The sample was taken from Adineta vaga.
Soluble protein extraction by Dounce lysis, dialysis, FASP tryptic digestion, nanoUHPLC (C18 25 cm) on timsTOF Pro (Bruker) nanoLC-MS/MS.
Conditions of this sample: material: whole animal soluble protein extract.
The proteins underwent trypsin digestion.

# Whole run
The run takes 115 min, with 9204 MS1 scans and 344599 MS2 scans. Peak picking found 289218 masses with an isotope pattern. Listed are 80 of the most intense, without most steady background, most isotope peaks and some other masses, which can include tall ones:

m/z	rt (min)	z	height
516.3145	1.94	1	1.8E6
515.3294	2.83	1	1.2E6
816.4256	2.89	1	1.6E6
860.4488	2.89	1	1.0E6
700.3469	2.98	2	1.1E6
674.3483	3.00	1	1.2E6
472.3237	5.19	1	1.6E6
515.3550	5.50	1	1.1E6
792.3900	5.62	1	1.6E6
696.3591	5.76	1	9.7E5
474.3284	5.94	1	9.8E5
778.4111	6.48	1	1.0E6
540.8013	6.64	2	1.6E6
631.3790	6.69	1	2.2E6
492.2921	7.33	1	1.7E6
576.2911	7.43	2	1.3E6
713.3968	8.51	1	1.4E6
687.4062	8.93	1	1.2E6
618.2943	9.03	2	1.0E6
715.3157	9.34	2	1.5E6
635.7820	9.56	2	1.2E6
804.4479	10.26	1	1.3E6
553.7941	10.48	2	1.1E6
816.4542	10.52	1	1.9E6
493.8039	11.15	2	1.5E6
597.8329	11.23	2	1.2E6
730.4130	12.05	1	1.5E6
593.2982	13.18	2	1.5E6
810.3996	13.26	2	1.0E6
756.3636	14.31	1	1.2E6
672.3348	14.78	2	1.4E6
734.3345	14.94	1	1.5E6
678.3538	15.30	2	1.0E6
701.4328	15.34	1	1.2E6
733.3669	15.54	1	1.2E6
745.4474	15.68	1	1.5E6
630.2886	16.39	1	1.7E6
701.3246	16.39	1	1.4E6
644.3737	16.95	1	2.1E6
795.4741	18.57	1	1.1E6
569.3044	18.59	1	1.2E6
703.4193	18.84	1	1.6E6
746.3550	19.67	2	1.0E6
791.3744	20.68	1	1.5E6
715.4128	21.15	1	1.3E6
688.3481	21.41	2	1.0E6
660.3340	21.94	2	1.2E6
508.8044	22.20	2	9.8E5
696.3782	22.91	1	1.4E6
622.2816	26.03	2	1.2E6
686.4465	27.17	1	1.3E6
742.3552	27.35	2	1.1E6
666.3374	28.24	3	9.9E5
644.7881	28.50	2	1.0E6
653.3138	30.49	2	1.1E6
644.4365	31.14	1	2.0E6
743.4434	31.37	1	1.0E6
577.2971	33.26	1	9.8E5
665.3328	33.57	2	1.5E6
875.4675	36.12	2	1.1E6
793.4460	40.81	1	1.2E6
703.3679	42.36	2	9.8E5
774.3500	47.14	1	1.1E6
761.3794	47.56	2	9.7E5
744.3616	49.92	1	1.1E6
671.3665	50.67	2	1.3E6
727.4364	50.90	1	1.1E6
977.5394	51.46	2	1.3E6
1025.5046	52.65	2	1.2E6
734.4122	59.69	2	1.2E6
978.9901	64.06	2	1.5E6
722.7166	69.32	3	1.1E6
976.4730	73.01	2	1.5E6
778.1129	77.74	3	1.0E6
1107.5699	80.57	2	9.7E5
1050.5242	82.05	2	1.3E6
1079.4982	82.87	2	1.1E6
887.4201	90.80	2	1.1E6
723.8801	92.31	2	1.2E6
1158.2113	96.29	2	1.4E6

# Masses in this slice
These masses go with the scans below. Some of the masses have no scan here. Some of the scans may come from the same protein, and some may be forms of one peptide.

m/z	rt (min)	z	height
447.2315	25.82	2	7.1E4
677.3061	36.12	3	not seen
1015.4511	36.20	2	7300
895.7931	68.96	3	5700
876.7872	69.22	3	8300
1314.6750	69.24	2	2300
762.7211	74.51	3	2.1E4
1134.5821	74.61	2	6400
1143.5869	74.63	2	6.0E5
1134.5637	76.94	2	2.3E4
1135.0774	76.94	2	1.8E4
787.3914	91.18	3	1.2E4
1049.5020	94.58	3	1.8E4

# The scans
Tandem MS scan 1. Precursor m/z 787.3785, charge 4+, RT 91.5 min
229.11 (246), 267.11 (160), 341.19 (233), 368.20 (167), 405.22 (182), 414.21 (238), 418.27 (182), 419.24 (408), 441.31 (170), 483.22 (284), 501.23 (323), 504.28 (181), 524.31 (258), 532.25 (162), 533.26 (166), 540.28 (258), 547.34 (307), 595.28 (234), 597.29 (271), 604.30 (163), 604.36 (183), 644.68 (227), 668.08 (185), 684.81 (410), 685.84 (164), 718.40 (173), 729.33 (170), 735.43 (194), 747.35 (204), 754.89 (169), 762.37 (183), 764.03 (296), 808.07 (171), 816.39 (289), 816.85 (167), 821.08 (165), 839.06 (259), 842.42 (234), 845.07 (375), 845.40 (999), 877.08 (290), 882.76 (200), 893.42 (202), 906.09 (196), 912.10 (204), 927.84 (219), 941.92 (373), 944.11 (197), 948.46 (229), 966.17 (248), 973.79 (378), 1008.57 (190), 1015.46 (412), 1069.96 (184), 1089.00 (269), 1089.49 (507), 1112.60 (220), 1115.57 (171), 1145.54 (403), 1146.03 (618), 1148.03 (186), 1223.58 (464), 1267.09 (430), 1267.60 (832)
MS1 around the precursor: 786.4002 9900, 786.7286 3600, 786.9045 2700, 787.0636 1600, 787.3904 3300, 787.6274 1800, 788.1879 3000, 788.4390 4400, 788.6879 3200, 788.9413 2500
Ranking:
  DLANSISGVIFFHETFYQEDDNGKPFR (high)
Source protein: Fructose-bisphosphate aldolase (EDS130_LOCUS27075, A0A814YPG0, Adineta ricciae)
Assignments: 419.24 is y3+ +PFR; 547.34 is y4+ +K; 604.36 is y5+ +G; 718.40 is y6+ +N; 948.46 is y8+ +DD; 684.81 is y11++ +YQE; 941.92 is y15++; 1015.46 is y16++ +F; 1089.00 is y17++ +F; 1145.54 is y18++ +I; 764.03 is y18+++; 1223.58 is y20++ +GV; 1267.09 is y21++ +S; 845.07 is y21+++; 882.76 is y22+++ +I; 229.11 is b2+ +DL; 501.23 is b5+ +ANS; 816.39 is y7-NH3+; 483.22 is b5-H2O+; 597.29 is b6-NH3+; 845.40 is y21+++ iso1; 1089.49 is y17++ iso1; 1146.03 is y18++ iso1; 1267.60 is y21++ iso1

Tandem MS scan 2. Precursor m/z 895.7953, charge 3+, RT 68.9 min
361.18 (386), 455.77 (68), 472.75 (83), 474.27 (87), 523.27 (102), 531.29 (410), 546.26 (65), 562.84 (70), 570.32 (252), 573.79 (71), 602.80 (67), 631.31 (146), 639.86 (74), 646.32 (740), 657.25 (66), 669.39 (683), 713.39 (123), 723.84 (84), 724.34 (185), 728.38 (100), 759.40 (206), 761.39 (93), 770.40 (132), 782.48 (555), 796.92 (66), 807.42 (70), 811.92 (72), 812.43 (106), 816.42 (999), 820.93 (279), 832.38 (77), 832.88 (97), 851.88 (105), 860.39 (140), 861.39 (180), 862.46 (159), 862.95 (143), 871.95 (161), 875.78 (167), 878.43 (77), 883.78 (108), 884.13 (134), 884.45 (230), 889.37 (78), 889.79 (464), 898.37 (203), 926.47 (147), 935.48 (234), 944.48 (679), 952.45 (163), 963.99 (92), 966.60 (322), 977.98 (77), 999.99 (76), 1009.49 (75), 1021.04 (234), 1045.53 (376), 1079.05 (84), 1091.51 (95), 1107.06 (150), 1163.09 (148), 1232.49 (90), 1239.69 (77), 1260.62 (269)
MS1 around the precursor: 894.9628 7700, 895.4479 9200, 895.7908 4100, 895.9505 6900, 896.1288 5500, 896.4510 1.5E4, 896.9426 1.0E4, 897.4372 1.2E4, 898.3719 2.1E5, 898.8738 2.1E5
Ranking:
  VDK(cam)GLVLLAGTDGENTTQGLDGLGER (medium)
Source protein: Fructose-bisphosphate aldolase (EDS130_LOCUS27075, A0A814YPG0, Adineta ricciae), if the peptide is right
Assignments: 361.18 is y3+ +GER; 474.27 is y4+ +L; 531.29 is y5+ +G; 646.32 is y6+ +D; 759.40 is y7+ +L; 816.42 is y8+ +G; 944.48 is y9+ +Q; 472.75 is y9++; 1045.53 is y10+ +T; 523.27 is y10++; 573.79 is y11++ +T; 1260.62 is y12+ +N; 723.84 is y14++ +GE; 860.39 is y17++ +GTD; 952.45 is y19++ +LA; 570.32 is b5+; 669.39 is b6+ +V; 782.48 is b7+ +L; 966.60 is b9+ +LA; 562.84 is b11++ +GT; 1239.69 is b12+ +D; 713.39 is b14++ +GE; 770.40 is b15++ +N; 820.93 is b16++ +T; 935.48 is b18++ +TQ; 963.99 is b19++ +G; 1163.09 is b23++; 926.47 is y9-H2O+; 851.88 is y17-NH3++; 999.99 is y20-H2O++; 639.86 is b13-H2O++; 761.39 is b15-H2O++; 811.92 is b16-H2O++; 812.43 is b16-NH3++; 862.46 is b17-H2O++; 862.95 is b17-NH3++; 889.79 is p-H2O+++

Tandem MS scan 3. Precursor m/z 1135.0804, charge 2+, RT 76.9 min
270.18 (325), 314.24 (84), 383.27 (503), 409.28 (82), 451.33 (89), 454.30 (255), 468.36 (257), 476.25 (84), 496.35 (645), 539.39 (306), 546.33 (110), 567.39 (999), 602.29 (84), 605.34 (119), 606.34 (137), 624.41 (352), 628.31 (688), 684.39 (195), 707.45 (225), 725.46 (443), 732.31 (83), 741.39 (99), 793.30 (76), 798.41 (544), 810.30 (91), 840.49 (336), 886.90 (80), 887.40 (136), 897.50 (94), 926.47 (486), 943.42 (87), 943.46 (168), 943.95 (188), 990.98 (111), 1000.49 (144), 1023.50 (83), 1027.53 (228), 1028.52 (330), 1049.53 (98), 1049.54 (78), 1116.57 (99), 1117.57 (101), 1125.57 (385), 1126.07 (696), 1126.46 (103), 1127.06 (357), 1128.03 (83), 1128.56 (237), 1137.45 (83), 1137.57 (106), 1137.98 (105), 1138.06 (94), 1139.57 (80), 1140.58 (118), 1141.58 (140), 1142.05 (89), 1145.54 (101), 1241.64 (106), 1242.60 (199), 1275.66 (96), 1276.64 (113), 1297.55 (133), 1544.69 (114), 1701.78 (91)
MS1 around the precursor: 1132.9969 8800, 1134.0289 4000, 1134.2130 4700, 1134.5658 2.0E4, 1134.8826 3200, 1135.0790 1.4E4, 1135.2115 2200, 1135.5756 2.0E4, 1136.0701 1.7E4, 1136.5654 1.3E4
Ranking:
  GLVLLAGTDGENTTQ(-nh3)GLDGLGER (very low)
Source protein: Fructose-bisphosphate aldolase (EDS130_LOCUS27075, A0A814YPG0, Adineta ricciae), if the peptide is right
Assignments: 1028.52 is y10+; 1544.69 is y15+; 887.40 is y18++ +AGT; 943.95 is y19++ +L; 1000.49 is y20++ +L; 270.18 is b3+ +GLV; 383.27 is b4+ +L; 496.35 is b5+ +L; 567.39 is b6+ +A; 624.41 is b7+ +G; 725.46 is b8+ +T; 840.49 is b9+ +D; 897.50 is b10+ +G; 1140.58 is b12+ +EN; 1241.64 is b13+ +T; 628.31 is y6-H2O+; 741.39 is y7-H2O+; 798.41 is y8-H2O+; 707.45 is b8-H2O+; 468.36 is a5+; 539.39 is a6+; 1126.07 is p-H2O++; 1141.58 is b12+ iso1

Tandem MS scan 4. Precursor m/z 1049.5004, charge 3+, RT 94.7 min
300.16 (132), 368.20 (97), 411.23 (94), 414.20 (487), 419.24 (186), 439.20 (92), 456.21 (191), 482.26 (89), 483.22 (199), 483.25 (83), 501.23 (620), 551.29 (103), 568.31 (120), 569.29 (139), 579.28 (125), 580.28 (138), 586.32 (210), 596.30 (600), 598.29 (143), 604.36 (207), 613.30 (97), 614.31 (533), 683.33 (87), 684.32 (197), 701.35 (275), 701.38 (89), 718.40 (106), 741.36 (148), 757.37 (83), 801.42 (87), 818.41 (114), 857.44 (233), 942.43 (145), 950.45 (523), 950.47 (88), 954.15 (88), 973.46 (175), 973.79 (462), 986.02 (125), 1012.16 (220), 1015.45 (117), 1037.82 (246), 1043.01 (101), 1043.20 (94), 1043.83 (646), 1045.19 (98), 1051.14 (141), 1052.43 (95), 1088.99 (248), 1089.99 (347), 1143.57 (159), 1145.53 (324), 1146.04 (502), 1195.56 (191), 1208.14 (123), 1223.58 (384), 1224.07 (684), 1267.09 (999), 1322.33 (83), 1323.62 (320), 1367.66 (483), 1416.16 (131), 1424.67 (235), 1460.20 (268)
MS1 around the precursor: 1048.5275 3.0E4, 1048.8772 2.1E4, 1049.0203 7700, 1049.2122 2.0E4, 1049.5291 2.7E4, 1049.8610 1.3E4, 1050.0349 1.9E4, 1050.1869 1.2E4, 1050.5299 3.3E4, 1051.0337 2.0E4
Same neutral mass as scan 1, at another charge, but 3 min later. Recurring here: scan 1's y3+, y5+, y6+, y16++, y17++, y18++, y20++ and y21++.
Ranking:
  DLANSISGVIFFHETFYQEDDNGKPFR (fairly high)
Source protein: Fructose-bisphosphate aldolase (EDS130_LOCUS27075, A0A814YPG0, Adineta ricciae)
Assignments: 419.24 is y3+ +PFR; 604.36 is y5+ +GK; 718.40 is y6+ +N; 1015.45 is y16++; 1088.99 is y17++ +F; 1145.53 is y18++ +I; 1223.58 is y20++ +GV; 1267.09 is y21++ +S; 1323.62 is y22++ +I; 973.46 is y25+++ +ANS; 300.16 is b3+ +DLA; 414.20 is b4+ +N; 501.23 is b5+ +S; 614.31 is b6+ +I; 701.35 is b7+ +S; 857.44 is b9+ +GV; 701.38 is y6-NH3+; 483.22 is b5-H2O+; 596.30 is b6-H2O+; 683.33 is b7-H2O+; 684.32 is b7-NH3+; 757.37 is b14-NH3++; 586.32 is a6+; 1043.83 is p-NH3+++; 439.20 is int. FYQ; 973.79 is y25+++ iso1; 1146.04 is y18++ iso1; 1224.07 is y20++ iso1

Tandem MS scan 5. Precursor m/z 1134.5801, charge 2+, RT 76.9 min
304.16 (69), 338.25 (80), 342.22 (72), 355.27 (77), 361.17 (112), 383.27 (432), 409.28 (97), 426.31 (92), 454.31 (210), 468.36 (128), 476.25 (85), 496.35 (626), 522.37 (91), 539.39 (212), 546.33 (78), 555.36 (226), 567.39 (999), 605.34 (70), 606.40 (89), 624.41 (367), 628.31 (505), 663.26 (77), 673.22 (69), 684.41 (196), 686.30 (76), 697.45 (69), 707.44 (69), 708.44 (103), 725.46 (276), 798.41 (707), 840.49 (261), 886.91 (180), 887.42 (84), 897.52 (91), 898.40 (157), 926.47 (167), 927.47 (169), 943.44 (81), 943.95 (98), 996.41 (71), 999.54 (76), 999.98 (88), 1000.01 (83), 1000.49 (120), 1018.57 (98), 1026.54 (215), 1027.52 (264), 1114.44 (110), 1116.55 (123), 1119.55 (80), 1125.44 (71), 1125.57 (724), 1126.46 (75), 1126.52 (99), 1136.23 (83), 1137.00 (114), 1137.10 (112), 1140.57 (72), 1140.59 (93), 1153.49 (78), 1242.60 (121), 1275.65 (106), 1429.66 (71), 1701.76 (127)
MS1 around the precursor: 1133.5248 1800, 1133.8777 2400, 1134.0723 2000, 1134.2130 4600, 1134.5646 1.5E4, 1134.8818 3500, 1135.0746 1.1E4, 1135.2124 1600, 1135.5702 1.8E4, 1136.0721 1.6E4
Ranking:
  GLVLLAGTDGENTTQGLD(-h2o)GLGER (medium)
  GLVLLAGTDGENTTQGLDGLGE(-h2o)R (very low)
The doubt is over which residue is modified.
Source protein: Fructose-bisphosphate aldolase (EDS130_LOCUS27075, A0A814YPG0, Adineta ricciae)
Assignments (first sequence): 304.16 is y2+ +ER; 628.31 is y6+; 798.41 is y8+ +GL; 926.47 is y9+ +Q; 1027.52 is y10+ +T; 1242.60 is y12+ +NT; 1701.76 is y17+; 886.91 is y18++ +A; 943.44 is y19++ +L; 999.98 is y20++ +L; 383.27 is b4+; 496.35 is b5+ +L; 567.39 is b6+ +A; 624.41 is b7+ +G; 725.46 is b8+ +T; 840.49 is b9+ +D; 897.52 is b10+ +G; 1026.54 is b11+ +E; 1140.59 is b12+ +N; 606.40 is b7-H2O+; 707.44 is b8-H2O+; 355.27 is a4+; 468.36 is a5+; 539.39 is a6+; 1125.57 is p-H2O++; 927.47 is y9+ iso1; 1000.49 is y20++ iso1

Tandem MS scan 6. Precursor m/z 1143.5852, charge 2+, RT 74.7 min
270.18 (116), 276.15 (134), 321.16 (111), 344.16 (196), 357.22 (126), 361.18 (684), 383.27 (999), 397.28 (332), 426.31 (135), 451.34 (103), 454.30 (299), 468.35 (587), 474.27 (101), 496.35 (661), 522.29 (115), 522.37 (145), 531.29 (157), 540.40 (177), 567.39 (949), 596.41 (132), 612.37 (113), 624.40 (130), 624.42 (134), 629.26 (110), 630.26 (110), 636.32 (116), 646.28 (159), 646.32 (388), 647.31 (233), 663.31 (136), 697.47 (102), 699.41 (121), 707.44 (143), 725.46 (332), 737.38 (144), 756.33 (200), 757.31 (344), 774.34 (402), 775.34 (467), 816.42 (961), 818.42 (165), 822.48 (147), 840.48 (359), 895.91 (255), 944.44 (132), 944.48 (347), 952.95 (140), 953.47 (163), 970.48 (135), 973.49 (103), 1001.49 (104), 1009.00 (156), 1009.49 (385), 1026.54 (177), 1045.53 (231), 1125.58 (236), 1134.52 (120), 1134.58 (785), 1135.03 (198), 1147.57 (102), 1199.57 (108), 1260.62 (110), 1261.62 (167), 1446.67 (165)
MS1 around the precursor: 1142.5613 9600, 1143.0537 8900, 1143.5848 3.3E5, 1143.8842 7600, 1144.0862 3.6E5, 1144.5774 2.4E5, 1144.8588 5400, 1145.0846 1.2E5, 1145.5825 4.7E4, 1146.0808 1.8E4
Ranking:
  GLVLLAGTDGENTTQGLDGLGER (high)
Source protein: Fructose-bisphosphate aldolase (EDS130_LOCUS27075, A0A814YPG0, Adineta ricciae)
Assignments: 361.18 is y3+ +GER; 474.27 is y4+ +L; 531.29 is y5+ +G; 646.32 is y6+ +D; 816.42 is y8+ +GL; 944.48 is y9+ +Q; 1045.53 is y10+ +T; 1260.62 is y12+ +NT; 1446.67 is y14+ +GE; 895.91 is y18++; 1009.00 is y20++ +LL; 270.18 is b3+ +GLV; 383.27 is b4+ +L; 496.35 is b5+ +L; 567.39 is b6+ +A; 624.40 is b7+ +G; 725.46 is b8+ +T; 840.48 is b9+ +D; 1026.54 is b11+ +GE; 344.16 is y3-NH3+; 707.44 is b8-H2O+; 822.48 is b9-H2O+; 468.35 is a5+; 596.41 is a7+; 697.47 is a8+; 1134.58 is p-H2O++; 397.28 is int. VLLA; 1261.62 is y12+ iso1

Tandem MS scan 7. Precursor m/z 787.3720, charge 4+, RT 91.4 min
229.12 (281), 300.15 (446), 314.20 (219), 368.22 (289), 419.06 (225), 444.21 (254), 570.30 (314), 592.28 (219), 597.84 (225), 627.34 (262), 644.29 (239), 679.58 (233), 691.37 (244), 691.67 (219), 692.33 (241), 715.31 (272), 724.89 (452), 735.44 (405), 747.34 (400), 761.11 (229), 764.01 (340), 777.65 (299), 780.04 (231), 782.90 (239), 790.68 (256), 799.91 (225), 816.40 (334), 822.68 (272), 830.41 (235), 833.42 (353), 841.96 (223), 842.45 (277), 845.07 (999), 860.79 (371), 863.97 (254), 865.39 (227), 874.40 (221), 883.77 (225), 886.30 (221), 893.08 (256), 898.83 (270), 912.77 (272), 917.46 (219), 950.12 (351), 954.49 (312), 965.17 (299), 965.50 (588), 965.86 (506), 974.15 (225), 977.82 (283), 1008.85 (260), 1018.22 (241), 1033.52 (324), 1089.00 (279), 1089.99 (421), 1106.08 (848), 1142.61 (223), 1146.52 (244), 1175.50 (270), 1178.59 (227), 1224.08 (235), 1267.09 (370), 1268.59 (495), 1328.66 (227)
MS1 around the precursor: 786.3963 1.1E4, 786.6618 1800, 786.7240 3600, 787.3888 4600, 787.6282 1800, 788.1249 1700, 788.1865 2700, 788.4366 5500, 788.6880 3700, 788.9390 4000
Same neutral mass as scan 4, at another charge, but 3 min earlier. Recurring here: scan 4's b3+, y17++ and y21++.
Ranking:
  DLANSISGVIFFHETFYQEDDNGKPFR (fairly high)
Source protein: Fructose-bisphosphate aldolase (EDS130_LOCUS27075, A0A814YPG0, Adineta ricciae)
Assignments: 833.42 is y7+; 1089.00 is y17++; 764.01 is y18+++ +I; 1267.09 is y21++ +SGV; 845.07 is y21+++; 229.12 is b2+ +DL; 300.15 is b3+ +A; 816.40 is b15++

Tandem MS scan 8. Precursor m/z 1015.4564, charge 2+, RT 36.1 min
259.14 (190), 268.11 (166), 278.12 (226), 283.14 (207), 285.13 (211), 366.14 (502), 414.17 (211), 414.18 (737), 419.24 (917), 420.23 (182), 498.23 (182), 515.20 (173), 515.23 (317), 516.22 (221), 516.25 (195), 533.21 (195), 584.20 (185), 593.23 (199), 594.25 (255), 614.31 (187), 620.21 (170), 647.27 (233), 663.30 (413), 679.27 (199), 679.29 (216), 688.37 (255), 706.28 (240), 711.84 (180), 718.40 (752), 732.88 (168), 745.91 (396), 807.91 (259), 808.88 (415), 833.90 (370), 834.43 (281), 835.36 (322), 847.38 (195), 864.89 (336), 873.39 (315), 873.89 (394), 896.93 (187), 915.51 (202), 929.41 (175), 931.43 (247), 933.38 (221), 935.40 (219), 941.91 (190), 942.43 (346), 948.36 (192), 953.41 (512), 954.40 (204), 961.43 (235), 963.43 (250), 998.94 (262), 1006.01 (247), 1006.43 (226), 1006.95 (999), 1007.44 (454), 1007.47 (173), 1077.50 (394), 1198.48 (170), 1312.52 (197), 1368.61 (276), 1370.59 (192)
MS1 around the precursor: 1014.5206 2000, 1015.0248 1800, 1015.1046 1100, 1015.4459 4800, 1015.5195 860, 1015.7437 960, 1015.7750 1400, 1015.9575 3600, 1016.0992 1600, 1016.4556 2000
Compared with scan 1, this peptide measures about 1116.59 Da lighter. Recurring here: that scan's y3+, y6+ and y15++.
Ranking:
  FHETFYQEDDNGKPFR (high)
Source protein: Fructose-bisphosphate aldolase (EDS130_LOCUS27075, A0A814YPG0, Adineta ricciae)
Assignments: 419.24 is y3+ +PFR; 718.40 is y6+ +NGK; 1077.50 is y9+ +EDD; 1368.61 is y11+ +YQ; 808.88 is y13++ +TF; 873.39 is y14++ +E; 941.91 is y15++ +H; 285.13 is b2+ +FH; 414.18 is b3+ +E; 515.23 is b4+ +T; 953.41 is b7+ +FYQ; 1312.52 is b10+ +EDD; 931.43 is y8-NH3+; 864.89 is y14-NH3++; 935.40 is b7-H2O+; 1006.43 is p-H2O++; 1006.95 is p-NH3++; 873.89 is y14++ iso1

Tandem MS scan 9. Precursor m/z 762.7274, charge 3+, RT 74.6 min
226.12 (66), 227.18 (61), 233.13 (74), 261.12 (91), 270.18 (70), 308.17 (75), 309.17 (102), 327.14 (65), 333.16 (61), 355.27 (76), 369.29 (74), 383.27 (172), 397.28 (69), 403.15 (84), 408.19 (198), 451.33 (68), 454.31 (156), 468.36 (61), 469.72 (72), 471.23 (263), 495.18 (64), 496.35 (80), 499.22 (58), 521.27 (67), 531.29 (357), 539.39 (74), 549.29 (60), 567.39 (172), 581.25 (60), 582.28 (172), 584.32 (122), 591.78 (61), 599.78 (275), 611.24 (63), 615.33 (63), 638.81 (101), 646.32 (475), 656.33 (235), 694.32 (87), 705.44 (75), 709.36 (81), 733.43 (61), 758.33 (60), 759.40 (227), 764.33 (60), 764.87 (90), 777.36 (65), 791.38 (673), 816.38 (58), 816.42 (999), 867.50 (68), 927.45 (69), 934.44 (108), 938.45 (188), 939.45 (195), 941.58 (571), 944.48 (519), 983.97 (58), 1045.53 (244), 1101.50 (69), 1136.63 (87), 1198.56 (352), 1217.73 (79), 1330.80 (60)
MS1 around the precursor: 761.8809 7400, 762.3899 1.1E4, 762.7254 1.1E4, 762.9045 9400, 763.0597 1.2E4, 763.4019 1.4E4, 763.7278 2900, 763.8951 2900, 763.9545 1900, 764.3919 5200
Same neutral mass as scan 6, at another charge and at about the same time. The peaks in common include scan 6's b4+, b5+, b6+, y5+, y6+, y8+, y9+ and y10+.
Ranking:
  GLVLLAGTDGENTTQGLDGLGER (fairly high)
Source protein: Fructose-bisphosphate aldolase (EDS130_LOCUS27075, A0A814YPG0, Adineta ricciae)
Assignments: 531.29 is y5+; 646.32 is y6+ +D; 759.40 is y7+ +L; 816.42 is y8+ +G; 944.48 is y9+ +Q; 1045.53 is y10+ +T; 270.18 is b3+ +GLV; 383.27 is b4+ +L; 496.35 is b5+ +L; 567.39 is b6+ +A; 927.45 is y9-NH3+; 355.27 is a4+; 468.36 is a5+; 539.39 is a6+; 397.28 is int. VLLA; 403.15 is int. TDGE

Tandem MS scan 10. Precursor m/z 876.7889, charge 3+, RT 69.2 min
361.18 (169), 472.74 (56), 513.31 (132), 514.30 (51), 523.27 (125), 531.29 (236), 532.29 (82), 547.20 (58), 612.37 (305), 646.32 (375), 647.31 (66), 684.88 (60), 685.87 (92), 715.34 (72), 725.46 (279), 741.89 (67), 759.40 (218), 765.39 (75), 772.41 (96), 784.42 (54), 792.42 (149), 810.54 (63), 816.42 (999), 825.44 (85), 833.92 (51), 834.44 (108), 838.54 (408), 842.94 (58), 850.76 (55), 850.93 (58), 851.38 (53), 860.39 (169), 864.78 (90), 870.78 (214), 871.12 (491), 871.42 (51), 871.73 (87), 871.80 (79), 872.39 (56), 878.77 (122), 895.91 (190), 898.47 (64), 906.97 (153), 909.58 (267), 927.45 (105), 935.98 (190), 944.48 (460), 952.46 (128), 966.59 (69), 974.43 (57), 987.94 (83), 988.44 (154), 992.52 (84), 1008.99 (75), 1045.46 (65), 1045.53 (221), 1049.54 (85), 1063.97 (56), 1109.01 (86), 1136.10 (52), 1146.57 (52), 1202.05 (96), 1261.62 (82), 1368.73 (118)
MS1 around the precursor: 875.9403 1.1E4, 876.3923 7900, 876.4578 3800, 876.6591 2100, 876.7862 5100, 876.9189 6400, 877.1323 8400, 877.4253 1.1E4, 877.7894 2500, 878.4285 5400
Compared with scan 9, the neutral mass is about 342.18 Da heavier. Shared peaks include scan 9's y5+, y6+, y7+, y8+, y9+ and y10+. Moved by the same mass: scan 9's b3+ to 612.37 (b6+ here), b4+ to 725.46 (b7+ here), b5+ to 838.54 (b8+ here), b6+ to 909.58 (b9+ here).
Ranking:
  VDKGLVLLAGTDGENTTQGLDGLGER (high)
Source protein: Fructose-bisphosphate aldolase (EDS130_LOCUS27075, A0A814YPG0, Adineta ricciae)
Assignments: 361.18 is y3+ +GER; 531.29 is y5+ +GL; 646.32 is y6+ +D; 759.40 is y7+ +L; 816.42 is y8+ +G; 944.48 is y9+ +Q; 472.74 is y9++; 1045.53 is y10+ +T; 523.27 is y10++; 1146.57 is y11+ +T; 860.39 is y17++; 895.91 is y18++ +A; 952.46 is y19++ +L; 1008.99 is y20++ +L; 513.31 is b5+; 612.37 is b6+ +V; 725.46 is b7+ +L; 838.54 is b8+ +L; 909.58 is b9+ +A; 966.59 is b10+ +G; 1368.73 is b14+; 684.88 is b14++; 741.89 is b15++ +N; 792.42 is b16++ +T; 842.94 is b17++ +T; 906.97 is b18++ +Q; 1049.54 is b21++ +GLD; 927.45 is y9-NH3+; 715.34 is y14-NH3++; 851.38 is y17-H2O++; 834.44 is b17-NH3++; 898.47 is b18-NH3++; 870.78 is p-H2O+++; 871.12 is p-NH3+++

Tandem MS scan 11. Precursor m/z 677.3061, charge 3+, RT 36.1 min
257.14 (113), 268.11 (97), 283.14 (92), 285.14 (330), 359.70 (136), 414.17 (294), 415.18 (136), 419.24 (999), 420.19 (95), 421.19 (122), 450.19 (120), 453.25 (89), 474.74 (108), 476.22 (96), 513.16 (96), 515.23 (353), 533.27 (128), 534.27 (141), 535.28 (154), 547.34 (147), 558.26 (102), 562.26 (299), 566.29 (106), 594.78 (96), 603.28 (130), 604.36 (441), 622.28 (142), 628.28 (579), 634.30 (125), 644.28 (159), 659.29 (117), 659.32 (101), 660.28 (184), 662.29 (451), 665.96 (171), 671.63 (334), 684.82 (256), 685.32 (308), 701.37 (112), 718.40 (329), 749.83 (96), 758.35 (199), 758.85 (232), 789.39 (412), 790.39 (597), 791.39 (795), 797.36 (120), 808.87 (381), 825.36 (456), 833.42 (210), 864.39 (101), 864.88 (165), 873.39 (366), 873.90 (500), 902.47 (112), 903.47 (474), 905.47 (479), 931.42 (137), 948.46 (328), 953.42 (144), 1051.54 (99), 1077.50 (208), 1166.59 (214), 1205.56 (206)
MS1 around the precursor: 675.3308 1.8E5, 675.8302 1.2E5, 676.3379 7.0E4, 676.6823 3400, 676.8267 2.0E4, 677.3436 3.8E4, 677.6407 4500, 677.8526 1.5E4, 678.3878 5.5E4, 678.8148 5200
Same neutral mass as scan 8, in a different charge state and at about the same time. Shared peaks include scan 8's b2+, b4+, b7+, y3+, y6+, y9+, y13++ and y14++.
Ranking:
  FHETFYQEDDNGKPFR (high)
Source protein: Fructose-bisphosphate aldolase (EDS130_LOCUS27075, A0A814YPG0, Adineta ricciae)
Assignments: 419.24 is y3+ +PFR; 547.34 is y4+ +K; 604.36 is y5+ +G; 718.40 is y6+ +N; 359.70 is y6++; 833.42 is y7+ +D; 948.46 is y8+ +D; 474.74 is y8++; 1077.50 is y9+ +E; 1205.56 is y10+ +Q; 603.28 is y10++; 684.82 is y11++ +Y; 758.35 is y12++ +F; 808.87 is y13++ +T; 873.39 is y14++ +E; 628.28 is y15+++ +H; 285.14 is b2+ +FH; 515.23 is b4+ +ET; 662.29 is b5+ +F; 825.36 is b6+ +Y; 953.42 is b7+ +Q; 701.37 is y6-NH3+; 931.42 is y8-NH3+; 749.83 is y12-NH3++; 864.39 is y14-H2O++; 864.88 is y14-NH3++; 644.28 is b5-H2O+; 257.14 is a2+; 634.30 is a5+; 797.36 is a6+; 671.63 is p-NH3+++; 758.85 is y12++ iso1; 873.90 is y14++ iso1

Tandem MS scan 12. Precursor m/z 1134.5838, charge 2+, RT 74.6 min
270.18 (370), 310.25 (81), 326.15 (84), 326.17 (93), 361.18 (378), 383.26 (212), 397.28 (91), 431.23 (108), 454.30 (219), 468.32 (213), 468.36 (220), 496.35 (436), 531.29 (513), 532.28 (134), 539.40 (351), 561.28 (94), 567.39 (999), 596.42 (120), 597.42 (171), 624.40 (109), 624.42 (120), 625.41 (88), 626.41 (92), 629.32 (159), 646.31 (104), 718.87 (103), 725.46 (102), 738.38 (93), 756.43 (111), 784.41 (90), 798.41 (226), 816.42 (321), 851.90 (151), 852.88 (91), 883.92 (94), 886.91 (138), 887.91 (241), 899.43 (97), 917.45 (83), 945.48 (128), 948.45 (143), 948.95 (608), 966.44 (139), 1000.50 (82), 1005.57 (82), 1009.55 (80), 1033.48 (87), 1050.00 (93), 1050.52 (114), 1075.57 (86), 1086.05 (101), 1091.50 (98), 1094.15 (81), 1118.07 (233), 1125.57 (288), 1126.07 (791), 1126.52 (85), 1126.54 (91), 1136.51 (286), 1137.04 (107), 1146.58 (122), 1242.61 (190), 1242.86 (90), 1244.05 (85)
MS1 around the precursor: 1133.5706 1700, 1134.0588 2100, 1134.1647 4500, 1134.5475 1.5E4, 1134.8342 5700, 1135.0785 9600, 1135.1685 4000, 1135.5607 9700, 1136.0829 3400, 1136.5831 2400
Ranking:
  GLVLLAGTDGENT(-h2o)TQGLDGLGER (very low)
  GLVLLAGTDGENTT(-h2o)QGLDGLGER (very low)
  GLVLLAGTD(-h2o)GENTTQGLDGLGER (very low)
  GLVLLAGTDGE(-h2o)NTTQGLDGLGER (very low)
The doubt is over which residue is modified.
Source protein: Fructose-bisphosphate aldolase (EDS130_LOCUS27075, A0A814YPG0, Adineta ricciae), if the peptide is right
Assignments (first sequence): 361.18 is y3+ +GER; 531.29 is y5+ +GL; 646.31 is y6+ +D; 816.42 is y8+ +GL; 1242.61 is y12+; 886.91 is y18++; 270.18 is b3+ +GLV; 383.26 is b4+ +L; 496.35 is b5+ +L; 567.39 is b6+ +A; 624.40 is b7+ +G; 725.46 is b8+ +T; 798.41 is y8-H2O+; 468.36 is a5+; 1125.57 is p-H2O++; 1126.07 is p-NH3++

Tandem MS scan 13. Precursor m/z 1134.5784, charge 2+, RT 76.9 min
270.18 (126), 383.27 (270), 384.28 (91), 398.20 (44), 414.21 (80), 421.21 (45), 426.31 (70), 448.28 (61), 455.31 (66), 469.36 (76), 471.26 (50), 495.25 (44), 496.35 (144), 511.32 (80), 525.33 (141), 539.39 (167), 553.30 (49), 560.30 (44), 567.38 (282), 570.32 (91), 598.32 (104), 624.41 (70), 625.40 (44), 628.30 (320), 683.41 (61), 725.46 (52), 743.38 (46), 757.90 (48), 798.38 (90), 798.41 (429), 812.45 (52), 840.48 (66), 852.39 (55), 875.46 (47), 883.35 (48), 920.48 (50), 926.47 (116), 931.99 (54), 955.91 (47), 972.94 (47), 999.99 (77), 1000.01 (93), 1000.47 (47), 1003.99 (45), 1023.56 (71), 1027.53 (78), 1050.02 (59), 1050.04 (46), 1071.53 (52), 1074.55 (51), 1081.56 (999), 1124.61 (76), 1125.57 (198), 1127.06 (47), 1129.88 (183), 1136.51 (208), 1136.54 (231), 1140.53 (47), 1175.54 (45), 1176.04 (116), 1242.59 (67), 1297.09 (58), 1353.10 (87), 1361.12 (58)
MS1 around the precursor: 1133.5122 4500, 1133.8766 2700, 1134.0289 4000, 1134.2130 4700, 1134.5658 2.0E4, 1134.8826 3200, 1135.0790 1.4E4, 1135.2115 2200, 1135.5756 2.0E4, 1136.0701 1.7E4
Ranking:
  GLVLLAGTDGENTTQGLD(-h2o)GLGER (low)
  GLVLLAGTDGENTTQGLDGLGE(-h2o)R (low)
The doubt is over which residue is modified.
Source protein: Fructose-bisphosphate aldolase (EDS130_LOCUS27075, A0A814YPG0, Adineta ricciae)
Assignments (first sequence): 628.30 is y6+; 798.41 is y8+ +GL; 926.47 is y9+ +Q; 1027.53 is y10+ +T; 1242.59 is y12+ +NT; 999.99 is y20++; 270.18 is b3+ +GLV; 383.27 is b4+ +L; 496.35 is b5+ +L; 567.38 is b6+ +A; 624.41 is b7+ +G; 725.46 is b8+ +T; 840.48 is b9+ +D; 539.39 is a6+; 1125.57 is p-H2O++

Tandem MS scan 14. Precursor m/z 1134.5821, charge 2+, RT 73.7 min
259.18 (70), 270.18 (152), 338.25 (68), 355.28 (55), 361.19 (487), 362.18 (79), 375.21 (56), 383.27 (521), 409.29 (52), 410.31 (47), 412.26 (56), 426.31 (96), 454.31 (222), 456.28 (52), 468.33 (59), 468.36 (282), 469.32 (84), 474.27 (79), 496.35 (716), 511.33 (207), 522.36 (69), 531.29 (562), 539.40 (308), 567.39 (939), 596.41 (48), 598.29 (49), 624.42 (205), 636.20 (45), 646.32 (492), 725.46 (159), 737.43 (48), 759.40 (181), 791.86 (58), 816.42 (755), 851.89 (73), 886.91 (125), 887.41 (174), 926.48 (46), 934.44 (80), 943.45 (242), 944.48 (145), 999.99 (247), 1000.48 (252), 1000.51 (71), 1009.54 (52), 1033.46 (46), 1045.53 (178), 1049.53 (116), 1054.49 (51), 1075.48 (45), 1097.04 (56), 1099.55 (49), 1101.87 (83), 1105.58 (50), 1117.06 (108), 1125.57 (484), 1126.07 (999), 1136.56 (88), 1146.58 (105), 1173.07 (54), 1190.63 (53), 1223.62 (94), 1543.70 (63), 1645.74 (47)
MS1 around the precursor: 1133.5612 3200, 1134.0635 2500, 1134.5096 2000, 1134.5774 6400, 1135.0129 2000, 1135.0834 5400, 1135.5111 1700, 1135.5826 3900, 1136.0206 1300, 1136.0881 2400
Ranking:
  GLVLLAGTD(-h2o)GENTTQGLDGLGER (low)
  GLVLLAGTDGE(-h2o)NTTQGLDGLGER (low)
The doubt is over which residue is modified.
Source protein: Fructose-bisphosphate aldolase (EDS130_LOCUS27075, A0A814YPG0, Adineta ricciae), if the peptide is right
Assignments (first sequence): 361.19 is y3+ +GER; 474.27 is y4+ +L; 531.29 is y5+ +G; 646.32 is y6+ +D; 759.40 is y7+ +L; 816.42 is y8+ +G; 944.48 is y9+ +Q; 1045.53 is y10+ +T; 1146.58 is y11+ +T; 1543.70 is y15+; 886.91 is y18++ +AGT; 943.45 is y19++ +L; 999.99 is y20++ +L; 1049.53 is y21++ +V; 270.18 is b3+ +GLV; 383.27 is b4+ +L; 496.35 is b5+ +L; 567.39 is b6+ +A; 624.42 is b7+ +G; 725.46 is b8+ +T; 1223.62 is b13+; 926.48 is y9-H2O+; 934.44 is y19-H2O++; 468.36 is a5+; 539.40 is a6+; 596.41 is a7+; 1125.57 is p-H2O++; 1126.07 is p-NH3++; 887.41 is y18++ iso1

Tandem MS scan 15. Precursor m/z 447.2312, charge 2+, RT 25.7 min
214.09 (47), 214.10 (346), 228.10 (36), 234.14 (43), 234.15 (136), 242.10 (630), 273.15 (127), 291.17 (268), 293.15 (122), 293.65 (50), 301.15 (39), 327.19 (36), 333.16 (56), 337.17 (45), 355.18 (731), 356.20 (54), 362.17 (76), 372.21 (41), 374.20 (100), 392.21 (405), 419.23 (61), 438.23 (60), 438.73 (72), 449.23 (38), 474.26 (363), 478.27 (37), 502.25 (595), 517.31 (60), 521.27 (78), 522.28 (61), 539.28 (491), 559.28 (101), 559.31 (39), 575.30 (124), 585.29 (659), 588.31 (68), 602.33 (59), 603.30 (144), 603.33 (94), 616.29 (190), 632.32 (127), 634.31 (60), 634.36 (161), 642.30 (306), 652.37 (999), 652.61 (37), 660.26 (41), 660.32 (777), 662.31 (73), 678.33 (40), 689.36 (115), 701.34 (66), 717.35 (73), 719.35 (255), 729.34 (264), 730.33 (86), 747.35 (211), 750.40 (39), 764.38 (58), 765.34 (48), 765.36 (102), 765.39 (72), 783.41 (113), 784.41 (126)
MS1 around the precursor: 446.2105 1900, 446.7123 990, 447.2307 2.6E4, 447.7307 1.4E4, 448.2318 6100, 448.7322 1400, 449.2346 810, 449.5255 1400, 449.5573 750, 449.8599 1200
Ranking: no peptide assigned

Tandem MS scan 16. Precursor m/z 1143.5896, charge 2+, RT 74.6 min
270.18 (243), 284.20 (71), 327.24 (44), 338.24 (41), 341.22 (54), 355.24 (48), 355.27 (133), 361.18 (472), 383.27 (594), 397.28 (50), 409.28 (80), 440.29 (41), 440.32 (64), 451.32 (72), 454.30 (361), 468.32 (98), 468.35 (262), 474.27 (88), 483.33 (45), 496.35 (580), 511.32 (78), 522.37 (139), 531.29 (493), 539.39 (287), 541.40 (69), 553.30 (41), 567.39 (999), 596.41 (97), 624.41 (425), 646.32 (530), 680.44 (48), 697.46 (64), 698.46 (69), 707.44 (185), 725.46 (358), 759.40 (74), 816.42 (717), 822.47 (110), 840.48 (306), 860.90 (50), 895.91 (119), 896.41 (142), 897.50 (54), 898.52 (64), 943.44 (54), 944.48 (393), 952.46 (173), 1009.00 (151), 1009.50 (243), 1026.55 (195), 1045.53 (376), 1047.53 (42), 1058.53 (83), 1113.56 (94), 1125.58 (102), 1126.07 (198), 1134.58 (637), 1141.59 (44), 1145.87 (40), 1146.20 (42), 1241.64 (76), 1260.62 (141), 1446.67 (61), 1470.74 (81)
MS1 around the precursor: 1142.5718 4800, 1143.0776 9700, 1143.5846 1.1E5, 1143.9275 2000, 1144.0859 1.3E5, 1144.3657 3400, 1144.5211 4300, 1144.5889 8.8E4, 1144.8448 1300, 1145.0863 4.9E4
The same neutral mass as scan 9, at another charge and at about the same time. Recurring here: that scan's b5+, b6+, y5+, y6+, y7+, y8+, y9+ and y10+.
Ranking:
  GLVLLAGTDGENTTQGLDGLGER (high)
Source protein: Fructose-bisphosphate aldolase (EDS130_LOCUS27075, A0A814YPG0, Adineta ricciae)
Assignments: 361.18 is y3+ +GER; 474.27 is y4+ +L; 531.29 is y5+ +G; 646.32 is y6+ +D; 759.40 is y7+ +L; 816.42 is y8+ +G; 944.48 is y9+ +Q; 1045.53 is y10+ +T; 1260.62 is y12+ +NT; 1446.67 is y14+ +GE; 895.91 is y18++; 952.46 is y19++ +L; 1009.00 is y20++ +L; 1058.53 is y21++ +V; 270.18 is b3+ +GLV; 383.27 is b4+ +L; 496.35 is b5+ +L; 567.39 is b6+ +A; 624.41 is b7+ +G; 725.46 is b8+ +T; 840.48 is b9+ +D; 897.50 is b10+ +G; 1026.55 is b11+ +E; 1241.64 is b13+ +NT; 1470.74 is b15+ +TQ; 943.44 is y19-H2O++; 707.44 is b8-H2O+; 822.47 is b9-H2O+; 355.27 is a4+; 468.35 is a5+; 539.39 is a6+; 596.41 is a7+; 697.46 is a8+; 1134.58 is p-H2O++; 355.24 is int. LLAG; 397.28 is int. VLLA; 896.41 is y18++ iso1; 1009.50 is y20++ iso1

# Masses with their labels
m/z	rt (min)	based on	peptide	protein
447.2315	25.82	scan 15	not assigned	-
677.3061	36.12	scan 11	FHETFYQEDDNGKPFR	Fructose-bisphosphate aldolase (A0A814YPG0)
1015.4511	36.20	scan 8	FHETFYQEDDNGKPFR	Fructose-bisphosphate aldolase (A0A814YPG0)
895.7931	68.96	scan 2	VDK(cam)GLVLLAGTDGENTTQGLDGLGER (uncertain)	Fructose-bisphosphate aldolase (A0A814YPG0), if the peptide is right
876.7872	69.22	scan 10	VDKGLVLLAGTDGENTTQGLDGLGER	Fructose-bisphosphate aldolase (A0A814YPG0)
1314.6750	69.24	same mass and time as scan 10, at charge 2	VDKGLVLLAGTDGENTTQGLDGLGER	Fructose-bisphosphate aldolase (A0A814YPG0)
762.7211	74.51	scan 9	GLVLLAGTDGENTTQGLDGLGER	Fructose-bisphosphate aldolase (A0A814YPG0)
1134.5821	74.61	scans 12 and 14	GLVLLAGTD(-h2o)GENTTQGLDGLGER (only a guess)	Fructose-bisphosphate aldolase (A0A814YPG0), if the peptide is right
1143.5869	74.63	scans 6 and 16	GLVLLAGTDGENTTQGLDGLGER	Fructose-bisphosphate aldolase (A0A814YPG0)
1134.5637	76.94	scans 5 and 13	GLVLLAGTDGENTTQGLD(-h2o)GLGER (site uncertain)	Fructose-bisphosphate aldolase (A0A814YPG0)
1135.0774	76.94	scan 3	GLVLLAGTDGENTTQ(-nh3)GLDGLGER (only a guess)	Fructose-bisphosphate aldolase (A0A814YPG0), if the peptide is right
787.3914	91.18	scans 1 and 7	DLANSISGVIFFHETFYQEDDNGKPFR	Fructose-bisphosphate aldolase (A0A814YPG0)
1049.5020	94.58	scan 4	DLANSISGVIFFHETFYQEDDNGKPFR	Fructose-bisphosphate aldolase (A0A814YPG0)

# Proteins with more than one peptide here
- Scans 1, 4, 5, 6, 7, 8, 9, 10, 11, 13 and 16: 4 peptides of Fructose-bisphosphate aldolase (EDS130_LOCUS27075, A0A814YPG0, Adineta ricciae). These scans cover residues 116-142 and 156-181 of its 410 residues. Scans 2, 3, 12 and 14 may belong here too.